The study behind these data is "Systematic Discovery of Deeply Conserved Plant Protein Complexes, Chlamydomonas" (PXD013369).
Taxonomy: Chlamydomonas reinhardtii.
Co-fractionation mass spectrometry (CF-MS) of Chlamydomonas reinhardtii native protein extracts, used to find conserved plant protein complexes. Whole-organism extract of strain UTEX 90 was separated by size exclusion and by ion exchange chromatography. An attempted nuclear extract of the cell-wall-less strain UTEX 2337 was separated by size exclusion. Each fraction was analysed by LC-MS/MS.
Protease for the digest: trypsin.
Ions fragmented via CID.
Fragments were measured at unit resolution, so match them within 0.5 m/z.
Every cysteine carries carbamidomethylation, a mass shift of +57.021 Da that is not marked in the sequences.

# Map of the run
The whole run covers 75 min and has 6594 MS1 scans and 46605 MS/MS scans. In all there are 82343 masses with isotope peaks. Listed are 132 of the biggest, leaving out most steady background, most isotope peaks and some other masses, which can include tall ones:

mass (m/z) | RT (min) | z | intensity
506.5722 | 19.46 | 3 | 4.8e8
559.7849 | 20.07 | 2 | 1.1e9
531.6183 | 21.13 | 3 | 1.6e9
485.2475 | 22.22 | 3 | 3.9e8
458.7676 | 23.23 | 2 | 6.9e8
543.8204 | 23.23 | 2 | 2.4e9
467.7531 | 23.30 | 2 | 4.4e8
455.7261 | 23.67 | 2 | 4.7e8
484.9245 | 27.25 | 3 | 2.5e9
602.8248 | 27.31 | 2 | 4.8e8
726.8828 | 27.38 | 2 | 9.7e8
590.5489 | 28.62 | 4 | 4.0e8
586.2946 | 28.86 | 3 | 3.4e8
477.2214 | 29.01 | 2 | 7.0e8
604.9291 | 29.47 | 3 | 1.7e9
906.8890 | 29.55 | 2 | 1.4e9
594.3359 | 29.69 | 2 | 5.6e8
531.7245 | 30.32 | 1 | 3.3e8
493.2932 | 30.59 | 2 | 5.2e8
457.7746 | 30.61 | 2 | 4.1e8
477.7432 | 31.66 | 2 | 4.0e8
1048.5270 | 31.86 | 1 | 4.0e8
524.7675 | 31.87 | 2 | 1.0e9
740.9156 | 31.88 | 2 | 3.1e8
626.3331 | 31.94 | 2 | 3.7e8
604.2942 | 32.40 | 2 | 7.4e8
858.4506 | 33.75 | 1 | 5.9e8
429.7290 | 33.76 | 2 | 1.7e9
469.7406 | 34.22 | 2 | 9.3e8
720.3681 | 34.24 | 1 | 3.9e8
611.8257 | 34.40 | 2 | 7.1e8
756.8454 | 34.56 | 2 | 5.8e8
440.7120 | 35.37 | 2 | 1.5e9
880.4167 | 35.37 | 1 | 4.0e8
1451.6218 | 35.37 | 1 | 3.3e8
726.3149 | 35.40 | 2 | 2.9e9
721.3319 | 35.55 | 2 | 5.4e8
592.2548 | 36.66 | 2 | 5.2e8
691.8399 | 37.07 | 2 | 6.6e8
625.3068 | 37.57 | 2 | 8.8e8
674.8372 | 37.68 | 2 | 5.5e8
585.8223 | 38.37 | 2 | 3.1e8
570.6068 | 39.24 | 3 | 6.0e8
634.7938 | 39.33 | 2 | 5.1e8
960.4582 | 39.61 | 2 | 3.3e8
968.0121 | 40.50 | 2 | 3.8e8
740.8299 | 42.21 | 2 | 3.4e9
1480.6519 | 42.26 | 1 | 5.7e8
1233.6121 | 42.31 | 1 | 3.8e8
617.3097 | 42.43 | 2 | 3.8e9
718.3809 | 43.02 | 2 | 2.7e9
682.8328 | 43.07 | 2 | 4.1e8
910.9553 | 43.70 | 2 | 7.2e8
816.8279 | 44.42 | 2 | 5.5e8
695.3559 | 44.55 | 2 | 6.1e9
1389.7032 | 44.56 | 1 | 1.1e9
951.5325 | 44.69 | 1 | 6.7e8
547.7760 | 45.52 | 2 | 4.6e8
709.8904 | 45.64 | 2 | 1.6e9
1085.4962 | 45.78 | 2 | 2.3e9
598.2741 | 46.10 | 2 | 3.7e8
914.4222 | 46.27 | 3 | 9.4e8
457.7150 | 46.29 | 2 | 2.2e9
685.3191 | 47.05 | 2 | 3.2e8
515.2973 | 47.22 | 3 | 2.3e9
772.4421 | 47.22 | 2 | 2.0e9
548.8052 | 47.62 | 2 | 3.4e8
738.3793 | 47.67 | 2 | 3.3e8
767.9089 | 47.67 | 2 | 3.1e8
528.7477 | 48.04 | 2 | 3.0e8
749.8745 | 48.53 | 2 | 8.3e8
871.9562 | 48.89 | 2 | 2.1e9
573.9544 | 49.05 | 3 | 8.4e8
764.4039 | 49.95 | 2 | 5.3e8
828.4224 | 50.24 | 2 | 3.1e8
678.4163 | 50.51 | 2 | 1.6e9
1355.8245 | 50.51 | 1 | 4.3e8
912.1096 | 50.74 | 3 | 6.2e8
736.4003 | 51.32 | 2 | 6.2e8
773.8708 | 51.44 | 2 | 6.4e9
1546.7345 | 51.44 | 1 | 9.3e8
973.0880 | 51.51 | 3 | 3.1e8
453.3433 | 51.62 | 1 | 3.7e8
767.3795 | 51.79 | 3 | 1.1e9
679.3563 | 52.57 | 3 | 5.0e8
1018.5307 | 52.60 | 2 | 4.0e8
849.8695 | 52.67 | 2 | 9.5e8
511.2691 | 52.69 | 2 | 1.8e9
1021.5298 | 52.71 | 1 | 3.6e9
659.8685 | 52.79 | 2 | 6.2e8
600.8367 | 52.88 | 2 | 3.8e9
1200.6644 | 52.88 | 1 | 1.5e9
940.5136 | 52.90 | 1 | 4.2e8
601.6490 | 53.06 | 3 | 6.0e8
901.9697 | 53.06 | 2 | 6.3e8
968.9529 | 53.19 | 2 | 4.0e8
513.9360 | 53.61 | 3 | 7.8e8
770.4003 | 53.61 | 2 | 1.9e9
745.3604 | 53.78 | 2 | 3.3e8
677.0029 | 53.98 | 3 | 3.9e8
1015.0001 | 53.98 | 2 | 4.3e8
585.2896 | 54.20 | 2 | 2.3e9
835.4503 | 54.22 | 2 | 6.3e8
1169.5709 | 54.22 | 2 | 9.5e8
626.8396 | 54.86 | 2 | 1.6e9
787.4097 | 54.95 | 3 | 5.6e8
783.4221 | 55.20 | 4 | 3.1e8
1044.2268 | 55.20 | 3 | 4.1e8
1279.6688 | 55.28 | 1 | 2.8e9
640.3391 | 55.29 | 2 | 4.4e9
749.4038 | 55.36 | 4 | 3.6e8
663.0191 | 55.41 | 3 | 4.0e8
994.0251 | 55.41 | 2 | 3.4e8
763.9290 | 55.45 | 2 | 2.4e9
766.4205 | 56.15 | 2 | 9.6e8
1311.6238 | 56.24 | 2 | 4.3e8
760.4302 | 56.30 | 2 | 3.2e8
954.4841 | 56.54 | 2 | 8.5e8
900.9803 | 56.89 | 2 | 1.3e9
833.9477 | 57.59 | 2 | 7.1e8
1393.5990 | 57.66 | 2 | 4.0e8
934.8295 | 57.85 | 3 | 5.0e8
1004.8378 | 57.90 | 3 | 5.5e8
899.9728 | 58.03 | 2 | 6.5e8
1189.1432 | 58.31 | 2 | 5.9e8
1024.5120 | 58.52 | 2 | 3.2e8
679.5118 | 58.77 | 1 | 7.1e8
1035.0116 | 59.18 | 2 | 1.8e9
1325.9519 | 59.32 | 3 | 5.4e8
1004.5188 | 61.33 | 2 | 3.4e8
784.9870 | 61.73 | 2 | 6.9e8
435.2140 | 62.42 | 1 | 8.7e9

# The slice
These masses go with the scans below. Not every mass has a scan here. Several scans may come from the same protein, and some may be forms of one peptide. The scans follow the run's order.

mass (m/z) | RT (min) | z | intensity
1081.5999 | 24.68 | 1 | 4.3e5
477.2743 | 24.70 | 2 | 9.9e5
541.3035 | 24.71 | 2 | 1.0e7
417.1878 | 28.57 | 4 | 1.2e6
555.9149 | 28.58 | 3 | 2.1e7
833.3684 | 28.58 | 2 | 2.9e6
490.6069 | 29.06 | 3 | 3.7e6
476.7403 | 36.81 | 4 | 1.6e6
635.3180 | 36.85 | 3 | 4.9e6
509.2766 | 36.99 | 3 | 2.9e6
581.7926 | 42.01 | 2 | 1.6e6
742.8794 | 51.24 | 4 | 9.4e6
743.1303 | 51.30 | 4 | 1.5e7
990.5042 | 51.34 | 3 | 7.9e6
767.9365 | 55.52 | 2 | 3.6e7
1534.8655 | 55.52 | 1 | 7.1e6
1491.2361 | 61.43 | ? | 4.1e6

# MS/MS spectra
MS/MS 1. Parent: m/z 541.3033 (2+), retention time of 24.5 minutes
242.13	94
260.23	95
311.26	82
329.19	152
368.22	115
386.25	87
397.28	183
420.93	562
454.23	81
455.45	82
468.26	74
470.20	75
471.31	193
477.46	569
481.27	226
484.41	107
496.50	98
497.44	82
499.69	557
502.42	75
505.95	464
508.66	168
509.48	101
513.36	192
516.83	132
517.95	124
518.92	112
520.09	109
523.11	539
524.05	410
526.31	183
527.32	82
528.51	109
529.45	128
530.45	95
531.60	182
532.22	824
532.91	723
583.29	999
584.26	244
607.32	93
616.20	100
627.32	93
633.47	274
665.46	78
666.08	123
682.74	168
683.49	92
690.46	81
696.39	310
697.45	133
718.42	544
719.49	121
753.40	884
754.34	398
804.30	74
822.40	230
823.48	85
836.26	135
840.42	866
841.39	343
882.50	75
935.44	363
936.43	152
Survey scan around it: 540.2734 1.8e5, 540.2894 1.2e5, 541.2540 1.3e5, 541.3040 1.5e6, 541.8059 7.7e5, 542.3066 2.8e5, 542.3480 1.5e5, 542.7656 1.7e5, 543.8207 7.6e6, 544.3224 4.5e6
Identified fragments:
| m/z | ion |
|---|---|
| 260.23 | y2 |
| 397.28 | y3 |
| 526.31 | y4 |
| 583.29 | y5 |
| 696.39 | y6 |
| 753.40 | y7 |
| 840.42 | y8 |
| 420.93 | y8^2 |
| 477.46 | y9^2 |
| 505.95 | y10^2 |
| 242.13 | b3 |
| 329.19 | b4 |
| 386.25 | b5 |
| 822.40 | b9 |
| 935.44 | b10 |
| 368.22 | b5-H2O |
| 481.27 | b6-H2O |
| 804.30 | b9-H2O |
| 471.31 | a6 |
| 532.22 | prec-H2O^2 |
| 527.32 | y4 iso1 |
| 584.26 | y5 iso1 |
| 697.45 | y6 iso1 |
| 754.34 | y7 iso1 |
| 823.48 | b9 iso1 |
| 841.39 | y8 iso1 |
| 936.43 | b10 iso1 |
Proposed peptides: {"AGLSGLGEHIK": "99%"}

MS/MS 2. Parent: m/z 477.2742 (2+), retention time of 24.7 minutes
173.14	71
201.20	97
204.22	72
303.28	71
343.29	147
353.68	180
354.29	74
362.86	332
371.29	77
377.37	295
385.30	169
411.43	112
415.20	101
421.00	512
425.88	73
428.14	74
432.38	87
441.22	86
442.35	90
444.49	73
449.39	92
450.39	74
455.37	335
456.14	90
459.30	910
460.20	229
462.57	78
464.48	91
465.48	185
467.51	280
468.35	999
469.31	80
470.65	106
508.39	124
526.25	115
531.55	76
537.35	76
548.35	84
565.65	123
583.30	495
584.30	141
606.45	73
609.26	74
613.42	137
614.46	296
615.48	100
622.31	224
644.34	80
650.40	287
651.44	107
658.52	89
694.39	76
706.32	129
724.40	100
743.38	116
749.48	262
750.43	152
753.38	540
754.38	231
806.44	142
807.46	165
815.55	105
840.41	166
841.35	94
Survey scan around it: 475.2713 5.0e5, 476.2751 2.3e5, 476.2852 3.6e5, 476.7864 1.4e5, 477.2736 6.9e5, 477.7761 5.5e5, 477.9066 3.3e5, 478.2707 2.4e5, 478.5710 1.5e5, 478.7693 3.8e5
Compared with scan 1, the neutral mass is about 128.06 Da lighter. The two peak together, so the shorter may have broken off the longer in the ion source. Recurring here: that scan's y4, y5, y7, y8 and y8^2. Shifted by that mass: scan 1's b4 to 201.20 (b2 here), b9 to 694.39 (b7 here), b10 to 807.46 (b8 here).
Identified fragments:
| m/z | ion |
|---|---|
| 526.25 | y4 |
| 583.30 | y5 |
| 753.38 | y7 |
| 377.37 | y7^2 |
| 840.41 | y8 |
| 421.00 | y8^2 |
| 201.20 | b2 |
| 371.29 | b4 |
| 428.14 | b5 |
| 694.39 | b7 |
| 807.46 | b8 |
| 173.14 | a2 |
| 468.35 | prec-H2O^2 |
| 584.30 | y5 iso1 |
| 754.38 | y7 iso1 |
| 841.35 | y8 iso1 |
Proposed peptides: {"LSGLGEHIK": "99%"}

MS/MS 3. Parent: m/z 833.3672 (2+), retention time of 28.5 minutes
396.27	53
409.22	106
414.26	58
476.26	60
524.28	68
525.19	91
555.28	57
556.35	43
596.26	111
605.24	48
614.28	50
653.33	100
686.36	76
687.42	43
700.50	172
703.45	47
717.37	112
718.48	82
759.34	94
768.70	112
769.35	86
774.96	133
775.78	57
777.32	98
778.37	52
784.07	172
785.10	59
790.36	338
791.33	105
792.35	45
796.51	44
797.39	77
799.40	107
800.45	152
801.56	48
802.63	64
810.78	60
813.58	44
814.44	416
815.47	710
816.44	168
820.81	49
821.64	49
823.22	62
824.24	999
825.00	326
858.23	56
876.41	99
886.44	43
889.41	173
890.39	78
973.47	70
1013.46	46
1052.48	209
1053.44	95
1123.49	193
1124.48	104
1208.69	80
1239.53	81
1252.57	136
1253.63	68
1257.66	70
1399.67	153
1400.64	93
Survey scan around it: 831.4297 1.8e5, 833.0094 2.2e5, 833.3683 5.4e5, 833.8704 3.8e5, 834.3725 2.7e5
Identified fragments:
| m/z | ion |
|---|---|
| 409.22 | y3 |
| 524.28 | y4 |
| 653.33 | y5 |
| 790.36 | y6 |
| 889.41 | y7 |
| 1052.48 | y8 |
| 1123.49 | y9 |
| 1252.57 | y10 |
| 1399.67 | y11 |
| 700.50 | y11^2 |
| 414.26 | b3 |
| 614.28 | b5 |
| 777.32 | b6 |
| 876.41 | b7 |
| 1013.46 | b8 |
| 1257.66 | b10 |
| 396.27 | b3-H2O |
| 525.19 | b4-H2O |
| 596.26 | b5-H2O |
| 759.34 | b6-H2O |
| 1239.53 | b10-H2O |
| 824.24 | prec-H2O^2 |
| 778.37 | b6 iso1 |
| 791.33 | y6 iso1 |
| 890.39 | y7 iso1 |
| 1053.44 | y8 iso1 |
| 1253.63 | y10 iso1 |
| 1400.64 | y11 iso1 |
Proposed peptides: {"EHFEAYVHEDYAR": "99%"}

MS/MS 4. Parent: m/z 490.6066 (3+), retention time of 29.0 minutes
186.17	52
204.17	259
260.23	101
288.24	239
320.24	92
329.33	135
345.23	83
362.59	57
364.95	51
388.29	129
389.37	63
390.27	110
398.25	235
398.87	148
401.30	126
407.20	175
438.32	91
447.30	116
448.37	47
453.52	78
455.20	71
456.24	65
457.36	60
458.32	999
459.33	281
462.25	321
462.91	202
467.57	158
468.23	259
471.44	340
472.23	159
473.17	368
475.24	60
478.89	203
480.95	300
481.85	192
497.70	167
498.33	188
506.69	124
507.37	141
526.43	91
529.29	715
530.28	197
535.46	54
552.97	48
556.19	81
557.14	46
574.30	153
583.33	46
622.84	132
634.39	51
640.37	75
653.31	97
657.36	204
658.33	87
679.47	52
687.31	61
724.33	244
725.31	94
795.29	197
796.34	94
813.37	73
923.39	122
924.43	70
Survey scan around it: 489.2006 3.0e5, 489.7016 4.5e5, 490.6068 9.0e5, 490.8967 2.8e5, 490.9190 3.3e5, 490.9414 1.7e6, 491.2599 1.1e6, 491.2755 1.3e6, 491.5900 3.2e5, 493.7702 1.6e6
Identified fragments:
| m/z | ion |
|---|---|
| 288.24 | y2 |
| 401.30 | y3 |
| 458.32 | y4 |
| 529.29 | y5 |
| 657.36 | y6 |
| 329.33 | y6^2 |
| 364.95 | y7^2 |
| 556.19 | b5 |
| 813.37 | b8 |
| 407.20 | b8^2 |
| 471.44 | b9^2 |
| 506.69 | b10^2 |
| 535.46 | b11^2 |
| 640.37 | y6-NH3 |
| 653.31 | b6-H2O |
| 724.33 | b7-H2O |
| 398.25 | b8-H2O^2 |
| 462.25 | b9-H2O^2 |
| 526.43 | b11-H2O^2 |
| 459.33 | y4 iso1 |
| 530.28 | y5 iso1 |
| 658.33 | y6 iso1 |
| 725.31 | b7-H2O iso1 |
Proposed peptides: {"EGQKLDAAQAGILR": "99%"}

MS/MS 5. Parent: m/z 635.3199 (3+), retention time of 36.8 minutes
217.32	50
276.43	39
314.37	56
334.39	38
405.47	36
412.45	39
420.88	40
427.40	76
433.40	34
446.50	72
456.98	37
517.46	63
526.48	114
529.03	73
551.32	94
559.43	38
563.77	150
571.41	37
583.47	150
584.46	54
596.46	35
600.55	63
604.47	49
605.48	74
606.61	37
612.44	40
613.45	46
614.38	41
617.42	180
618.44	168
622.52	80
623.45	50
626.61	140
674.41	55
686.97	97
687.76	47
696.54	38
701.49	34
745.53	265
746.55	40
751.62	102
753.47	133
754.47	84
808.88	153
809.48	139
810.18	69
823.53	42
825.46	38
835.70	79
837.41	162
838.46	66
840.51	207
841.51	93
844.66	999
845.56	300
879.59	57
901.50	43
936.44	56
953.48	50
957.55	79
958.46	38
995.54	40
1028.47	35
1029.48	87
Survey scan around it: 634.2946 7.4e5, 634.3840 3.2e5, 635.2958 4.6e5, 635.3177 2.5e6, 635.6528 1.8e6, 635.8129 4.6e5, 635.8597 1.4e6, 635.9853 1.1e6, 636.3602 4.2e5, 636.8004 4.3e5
Compared with scan 1, the neutral mass is about 822.35 Da heavier. The peaks in common include that scan's y4, y5, y6, y7 and y8.
Identified fragments:
| m/z | ion |
|---|---|
| 526.48 | y4 |
| 583.47 | y5 |
| 696.54 | y6 |
| 753.47 | y7 |
| 840.51 | y8 |
| 953.48 | y9 |
| 686.97 | y13^2 |
| 751.62 | y14^2 |
| 808.88 | y15^2 |
| 844.66 | y16^2 |
| 563.77 | y16^3 |
| 217.32 | b2 |
| 879.59 | b17^2 |
| 745.53 | b15-H2O^2 |
| 584.46 | y5 iso1 |
| 841.51 | y8 iso1 |
Proposed peptides: {"SEADEYKAGLSGLGEHIK": "99%"}

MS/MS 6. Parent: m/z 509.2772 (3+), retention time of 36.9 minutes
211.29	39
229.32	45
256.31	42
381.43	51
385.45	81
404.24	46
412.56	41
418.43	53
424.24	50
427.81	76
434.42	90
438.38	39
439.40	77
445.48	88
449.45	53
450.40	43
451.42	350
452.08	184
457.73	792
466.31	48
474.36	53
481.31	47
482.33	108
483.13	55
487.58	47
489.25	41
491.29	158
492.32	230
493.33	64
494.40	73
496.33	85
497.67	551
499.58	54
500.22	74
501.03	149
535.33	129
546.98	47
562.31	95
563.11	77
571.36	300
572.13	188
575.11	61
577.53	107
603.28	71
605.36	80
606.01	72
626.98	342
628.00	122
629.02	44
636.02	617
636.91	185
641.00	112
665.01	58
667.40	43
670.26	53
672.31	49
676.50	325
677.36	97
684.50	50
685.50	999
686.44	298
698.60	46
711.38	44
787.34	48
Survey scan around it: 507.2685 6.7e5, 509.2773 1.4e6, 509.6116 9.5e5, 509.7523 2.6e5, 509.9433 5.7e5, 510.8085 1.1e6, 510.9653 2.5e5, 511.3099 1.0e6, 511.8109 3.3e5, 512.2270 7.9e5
Identified fragments:
| m/z | ion |
|---|---|
| 434.42 | y3 |
| 535.33 | y4 |
| 672.31 | y5 |
| 787.34 | y6 |
| 571.36 | y9^2 |
| 636.02 | y10^2 |
| 685.50 | y11^2 |
| 256.31 | b3 |
| 427.81 | b8^2 |
| 496.33 | b9^2 |
| 546.98 | b10^2 |
| 676.50 | b12^2 |
| 451.42 | b12^3 |
| 562.31 | y9-H2O^2 |
| 626.98 | y10-H2O^2 |
| 385.45 | y6-H2O^2 or b4 |
| 457.73 | y11^3 or y7^2 |
Proposed peptides: {"GVVELLKDHTVCR": "99%"}

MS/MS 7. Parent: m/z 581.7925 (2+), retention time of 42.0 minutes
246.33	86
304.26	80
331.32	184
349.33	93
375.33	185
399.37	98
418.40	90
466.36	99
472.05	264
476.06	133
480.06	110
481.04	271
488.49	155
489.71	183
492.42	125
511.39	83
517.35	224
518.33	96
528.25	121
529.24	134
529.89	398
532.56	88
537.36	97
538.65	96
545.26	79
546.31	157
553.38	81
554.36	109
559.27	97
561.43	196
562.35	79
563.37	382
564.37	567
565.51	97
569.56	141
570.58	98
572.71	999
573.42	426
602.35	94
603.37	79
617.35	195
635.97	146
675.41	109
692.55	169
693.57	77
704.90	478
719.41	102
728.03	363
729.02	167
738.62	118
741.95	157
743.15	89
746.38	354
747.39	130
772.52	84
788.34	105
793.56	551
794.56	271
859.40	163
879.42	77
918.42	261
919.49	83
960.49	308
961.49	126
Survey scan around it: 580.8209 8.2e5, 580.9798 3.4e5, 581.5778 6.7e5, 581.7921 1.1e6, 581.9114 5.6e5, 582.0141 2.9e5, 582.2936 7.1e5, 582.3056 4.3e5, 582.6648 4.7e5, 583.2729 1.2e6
Identified fragments:
| m/z | ion |
|---|---|
| 375.33 | y3 |
| 617.35 | y5 |
| 746.38 | y6 |
| 859.40 | y7 |
| 960.49 | y8 |
| 304.26 | b3 |
| 546.31 | b5 |
| 675.41 | b6 |
| 788.34 | b7 |
| 528.25 | b5-H2O |
| 572.71 | prec-H2O^2 |
| 747.39 | y6 iso1 |
| 961.49 | y8 iso1 |
Proposed peptides: {"AMTLEELEAR": "99%"}

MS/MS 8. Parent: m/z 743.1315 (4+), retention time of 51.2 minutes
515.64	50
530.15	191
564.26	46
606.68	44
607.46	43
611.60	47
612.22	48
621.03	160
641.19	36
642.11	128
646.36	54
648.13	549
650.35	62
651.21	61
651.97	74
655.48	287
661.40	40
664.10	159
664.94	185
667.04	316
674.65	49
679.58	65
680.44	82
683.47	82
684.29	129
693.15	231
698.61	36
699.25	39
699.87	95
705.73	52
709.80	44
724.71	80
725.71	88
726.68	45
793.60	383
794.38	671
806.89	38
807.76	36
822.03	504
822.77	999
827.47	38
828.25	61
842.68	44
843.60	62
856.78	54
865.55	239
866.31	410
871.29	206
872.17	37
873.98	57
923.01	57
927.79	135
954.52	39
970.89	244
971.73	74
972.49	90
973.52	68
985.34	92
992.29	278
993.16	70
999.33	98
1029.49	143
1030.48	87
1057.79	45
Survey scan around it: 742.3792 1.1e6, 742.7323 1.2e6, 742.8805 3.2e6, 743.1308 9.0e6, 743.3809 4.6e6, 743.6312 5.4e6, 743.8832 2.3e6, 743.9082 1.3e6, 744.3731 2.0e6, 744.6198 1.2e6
Identified fragments:
| m/z | ion |
|---|---|
| 793.60 | y14^2 |
| 822.03 | y15^2 |
| 865.55 | y16^2 |
| 970.89 | y18^2 |
| 999.33 | y19^2 |
| 972.49 | b9 |
| 1029.49 | b10 |
| 664.10 | b13^2 |
| 683.47 | b14-H2O^2 |
| 973.52 | b9 iso1 |
| 1030.48 | b10 iso1 |
Proposed peptides: {"AAHDFSLTEGPLSGPMGPLPHTLEPQLR picked at isotope +1": "90%"}

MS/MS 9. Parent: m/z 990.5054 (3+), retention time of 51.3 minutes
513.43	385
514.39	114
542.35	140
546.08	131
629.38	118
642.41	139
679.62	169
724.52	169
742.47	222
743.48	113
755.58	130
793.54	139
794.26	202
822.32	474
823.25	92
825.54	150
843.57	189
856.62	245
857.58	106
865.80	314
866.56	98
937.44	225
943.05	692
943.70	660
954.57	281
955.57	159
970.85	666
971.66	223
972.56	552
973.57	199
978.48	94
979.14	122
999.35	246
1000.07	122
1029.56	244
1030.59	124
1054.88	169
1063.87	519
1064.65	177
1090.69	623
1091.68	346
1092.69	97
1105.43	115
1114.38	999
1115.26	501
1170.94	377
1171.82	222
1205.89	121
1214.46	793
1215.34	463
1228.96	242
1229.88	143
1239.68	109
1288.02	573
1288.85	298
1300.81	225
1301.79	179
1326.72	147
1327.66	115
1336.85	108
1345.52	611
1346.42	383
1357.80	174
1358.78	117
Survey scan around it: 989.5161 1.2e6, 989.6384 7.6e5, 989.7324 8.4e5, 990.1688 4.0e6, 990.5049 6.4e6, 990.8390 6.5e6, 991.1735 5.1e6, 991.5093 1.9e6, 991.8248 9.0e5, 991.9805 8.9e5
Identified fragments:
| m/z | ion |
|---|---|
| 513.43 | y4 |
| 642.41 | y5 |
| 755.58 | y6 |
| 856.62 | y7 |
| 1090.69 | y9 |
| 546.08 | y9^2 |
| 1300.81 | y11 |
| 1357.80 | y12 |
| 679.62 | y12^2 |
| 793.54 | y14^2 |
| 822.32 | y15^2 |
| 865.80 | y16^2 |
| 970.85 | y18^2 |
| 999.35 | y19^2 |
| 1063.87 | y20^2 |
| 1114.38 | y21^2 |
| 1170.94 | y22^2 |
| 1214.46 | y23^2 |
| 1288.02 | y24^2 |
| 1345.52 | y25^2 |
| 943.05 | y26^3 |
| 542.35 | b5 |
| 629.38 | b6 |
| 742.47 | b7 |
| 843.57 | b8 |
| 972.56 | b9 |
| 1029.56 | b10 |
| 1239.68 | b12 |
| 1326.72 | b13 |
| 1228.96 | b24^2 |
| 954.57 | b9-H2O |
| 514.39 | y4 iso1 |
| 743.48 | b7 iso1 |
| 857.58 | y7 iso1 |
| 955.57 | b9-H2O iso1 |
| 973.57 | b9 iso1 |
| 1030.59 | b10 iso1 |
| 1091.68 | y9 iso1 |
| 1301.79 | y11 iso1 |
| 1327.66 | b13 iso1 |
| 1358.78 | y12 iso1 |
Proposed peptides: {"AAHDFSLTEGPLSGPMGPLPHTLEPQLR picked at isotope +1": "99%"}

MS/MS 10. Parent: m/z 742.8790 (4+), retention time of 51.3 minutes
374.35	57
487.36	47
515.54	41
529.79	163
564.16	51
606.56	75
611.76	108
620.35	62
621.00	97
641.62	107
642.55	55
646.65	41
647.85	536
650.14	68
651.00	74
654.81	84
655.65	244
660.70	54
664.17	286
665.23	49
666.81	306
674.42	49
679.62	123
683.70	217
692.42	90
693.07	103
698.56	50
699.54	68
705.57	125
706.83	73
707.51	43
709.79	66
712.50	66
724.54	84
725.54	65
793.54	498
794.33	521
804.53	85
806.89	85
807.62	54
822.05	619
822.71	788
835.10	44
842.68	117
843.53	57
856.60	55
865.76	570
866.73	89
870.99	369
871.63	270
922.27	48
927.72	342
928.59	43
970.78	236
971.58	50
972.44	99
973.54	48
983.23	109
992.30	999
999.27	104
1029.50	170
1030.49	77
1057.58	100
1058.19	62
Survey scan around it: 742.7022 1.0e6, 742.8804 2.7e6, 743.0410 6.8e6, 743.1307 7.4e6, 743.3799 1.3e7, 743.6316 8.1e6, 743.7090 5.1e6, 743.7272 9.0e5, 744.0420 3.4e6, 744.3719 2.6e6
Identified fragments:
| m/z | ion |
|---|---|
| 679.62 | y12^2 |
| 793.54 | y14^2 |
| 822.05 | y15^2 |
| 865.76 | y16^2 |
| 922.27 | y17^2 |
| 970.78 | y18^2 |
| 647.85 | y18^3 |
| 999.27 | y19^2 |
| 666.81 | y19^3 |
| 972.44 | b9 |
| 1029.50 | b10 |
| 620.35 | b12^2 |
| 664.17 | b13^2 |
| 692.42 | b14^2 |
| 835.10 | b17^2 |
| 973.54 | b9 iso1 |
| 1030.49 | b10 iso1 |
Proposed peptides: {"AAHDFSLTEGPLSGPMGPLPHTLEPQLR": "90%"}

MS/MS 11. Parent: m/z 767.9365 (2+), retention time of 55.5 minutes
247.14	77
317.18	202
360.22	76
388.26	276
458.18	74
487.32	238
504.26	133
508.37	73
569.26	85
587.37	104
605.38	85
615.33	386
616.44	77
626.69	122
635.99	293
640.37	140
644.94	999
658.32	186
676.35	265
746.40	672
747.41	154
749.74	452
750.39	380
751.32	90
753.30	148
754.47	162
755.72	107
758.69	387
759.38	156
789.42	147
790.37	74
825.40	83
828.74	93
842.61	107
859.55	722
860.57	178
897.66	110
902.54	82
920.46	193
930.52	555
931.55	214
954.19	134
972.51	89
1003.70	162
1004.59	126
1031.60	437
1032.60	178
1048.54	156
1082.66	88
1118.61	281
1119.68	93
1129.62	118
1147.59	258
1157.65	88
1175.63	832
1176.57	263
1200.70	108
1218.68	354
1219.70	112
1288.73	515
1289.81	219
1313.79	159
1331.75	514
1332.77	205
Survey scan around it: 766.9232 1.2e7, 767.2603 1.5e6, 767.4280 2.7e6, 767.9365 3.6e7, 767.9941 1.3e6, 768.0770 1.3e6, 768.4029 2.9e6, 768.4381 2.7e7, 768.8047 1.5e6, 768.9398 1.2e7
Identified fragments:
| m/z | ion |
|---|---|
| 317.18 | y3 |
| 388.26 | y4 |
| 487.32 | y5 |
| 615.33 | y6 |
| 746.40 | y7 |
| 859.55 | y8 |
| 930.52 | y9 |
| 1031.60 | y10 |
| 1118.61 | y11 |
| 1175.63 | y12 |
| 1288.73 | y13 |
| 644.94 | y13^2 |
| 247.14 | b2 |
| 360.22 | b3 |
| 504.26 | b5 |
| 605.38 | b6 |
| 676.35 | b7 |
| 789.42 | b8 |
| 920.46 | b9 |
| 1048.54 | b10 |
| 1147.59 | b11 |
| 1218.68 | b12 |
| 1331.75 | b13 |
| 1157.65 | y12-H2O |
| 587.37 | b6-H2O |
| 658.32 | b7-H2O |
| 902.54 | b9-H2O |
| 1129.62 | b11-H2O |
| 1200.70 | b12-H2O |
| 1313.79 | b13-H2O |
| 758.69 | prec-H2O^2 |
| 616.44 | y6 iso1 |
| 747.41 | y7 iso1 |
| 790.37 | b8 iso1 |
| 860.57 | y8 iso1 |
| 931.55 | y9 iso1 |
| 1032.60 | y10 iso1 |
| 1119.68 | y11 iso1 |
| 1176.57 | y12 iso1 |
| 1219.70 | b12 iso1 |
| 1289.81 | y13 iso1 |
| 1332.77 | b13 iso1 |
Proposed peptides: {"FVLGSTALMQVALGK": "99%"}

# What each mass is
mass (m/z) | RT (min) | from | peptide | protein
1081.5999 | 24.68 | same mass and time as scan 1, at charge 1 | AGLSGLGEHIK | Ribosome assembly factor mrt4 (A0A2K3DMS1)
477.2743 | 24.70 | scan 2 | LSGLGEHIK | Ribosome assembly factor mrt4 (A0A2K3DMS1)
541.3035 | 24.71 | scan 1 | AGLSGLGEHIK | Ribosome assembly factor mrt4 (A0A2K3DMS1)
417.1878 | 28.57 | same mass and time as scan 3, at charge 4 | EHFEAYVHEDYAR | Ribosome assembly factor mrt4 (A0A2K3DMS1)
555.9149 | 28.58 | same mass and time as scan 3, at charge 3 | EHFEAYVHEDYAR | Ribosome assembly factor mrt4 (A0A2K3DMS1)
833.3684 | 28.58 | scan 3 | EHFEAYVHEDYAR | Ribosome assembly factor mrt4 (A0A2K3DMS1)
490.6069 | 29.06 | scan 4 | EGQKLDAAQAGILR | Ribosome assembly factor mrt4 (A0A2K3DMS1)
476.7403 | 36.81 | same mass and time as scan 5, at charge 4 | SEADEYKAGLSGLGEHIK | Ribosome assembly factor mrt4 (A0A2K3DMS1)
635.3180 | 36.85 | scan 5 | SEADEYKAGLSGLGEHIK | Ribosome assembly factor mrt4 (A0A2K3DMS1)
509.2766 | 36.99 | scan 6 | GVVELLKDHTVCR | Ribosome assembly factor mrt4 (A0A2K3DMS1)
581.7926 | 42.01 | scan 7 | AMTLEELEAR | Uncharacterized protein (A0A2K3DP46)
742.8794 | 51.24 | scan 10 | AAHDFSLTEGPLSGPMGPLPHTLEPQLR | Ribosome assembly factor mrt4 (A0A2K3DMS1)
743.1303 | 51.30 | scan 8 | AAHDFSLTEGPLSGPMGPLPHTLEPQLR picked at isotope +1 | Ribosome assembly factor mrt4 (A0A2K3DMS1)
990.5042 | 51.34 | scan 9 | AAHDFSLTEGPLSGPMGPLPHTLEPQLR picked at isotope +1 | Ribosome assembly factor mrt4 (A0A2K3DMS1)
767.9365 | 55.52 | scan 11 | FVLGSTALMQVALGK | Ribosome assembly factor mrt4 (A0A2K3DMS1)
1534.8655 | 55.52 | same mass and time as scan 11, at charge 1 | FVLGSTALMQVALGK | Ribosome assembly factor mrt4 (A0A2K3DMS1)
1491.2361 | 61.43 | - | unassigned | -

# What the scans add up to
- Scans 1, 2, 3, 4, 5, 6, 8, 9, 10 and 11: 8 peptides of Ribosome assembly factor mrt4 (CHLRE_06g261700v5, A0A2K3DMS1). These scans cover residues 66-98, 115-127, 132-159 and 170-196 of its 269 residues.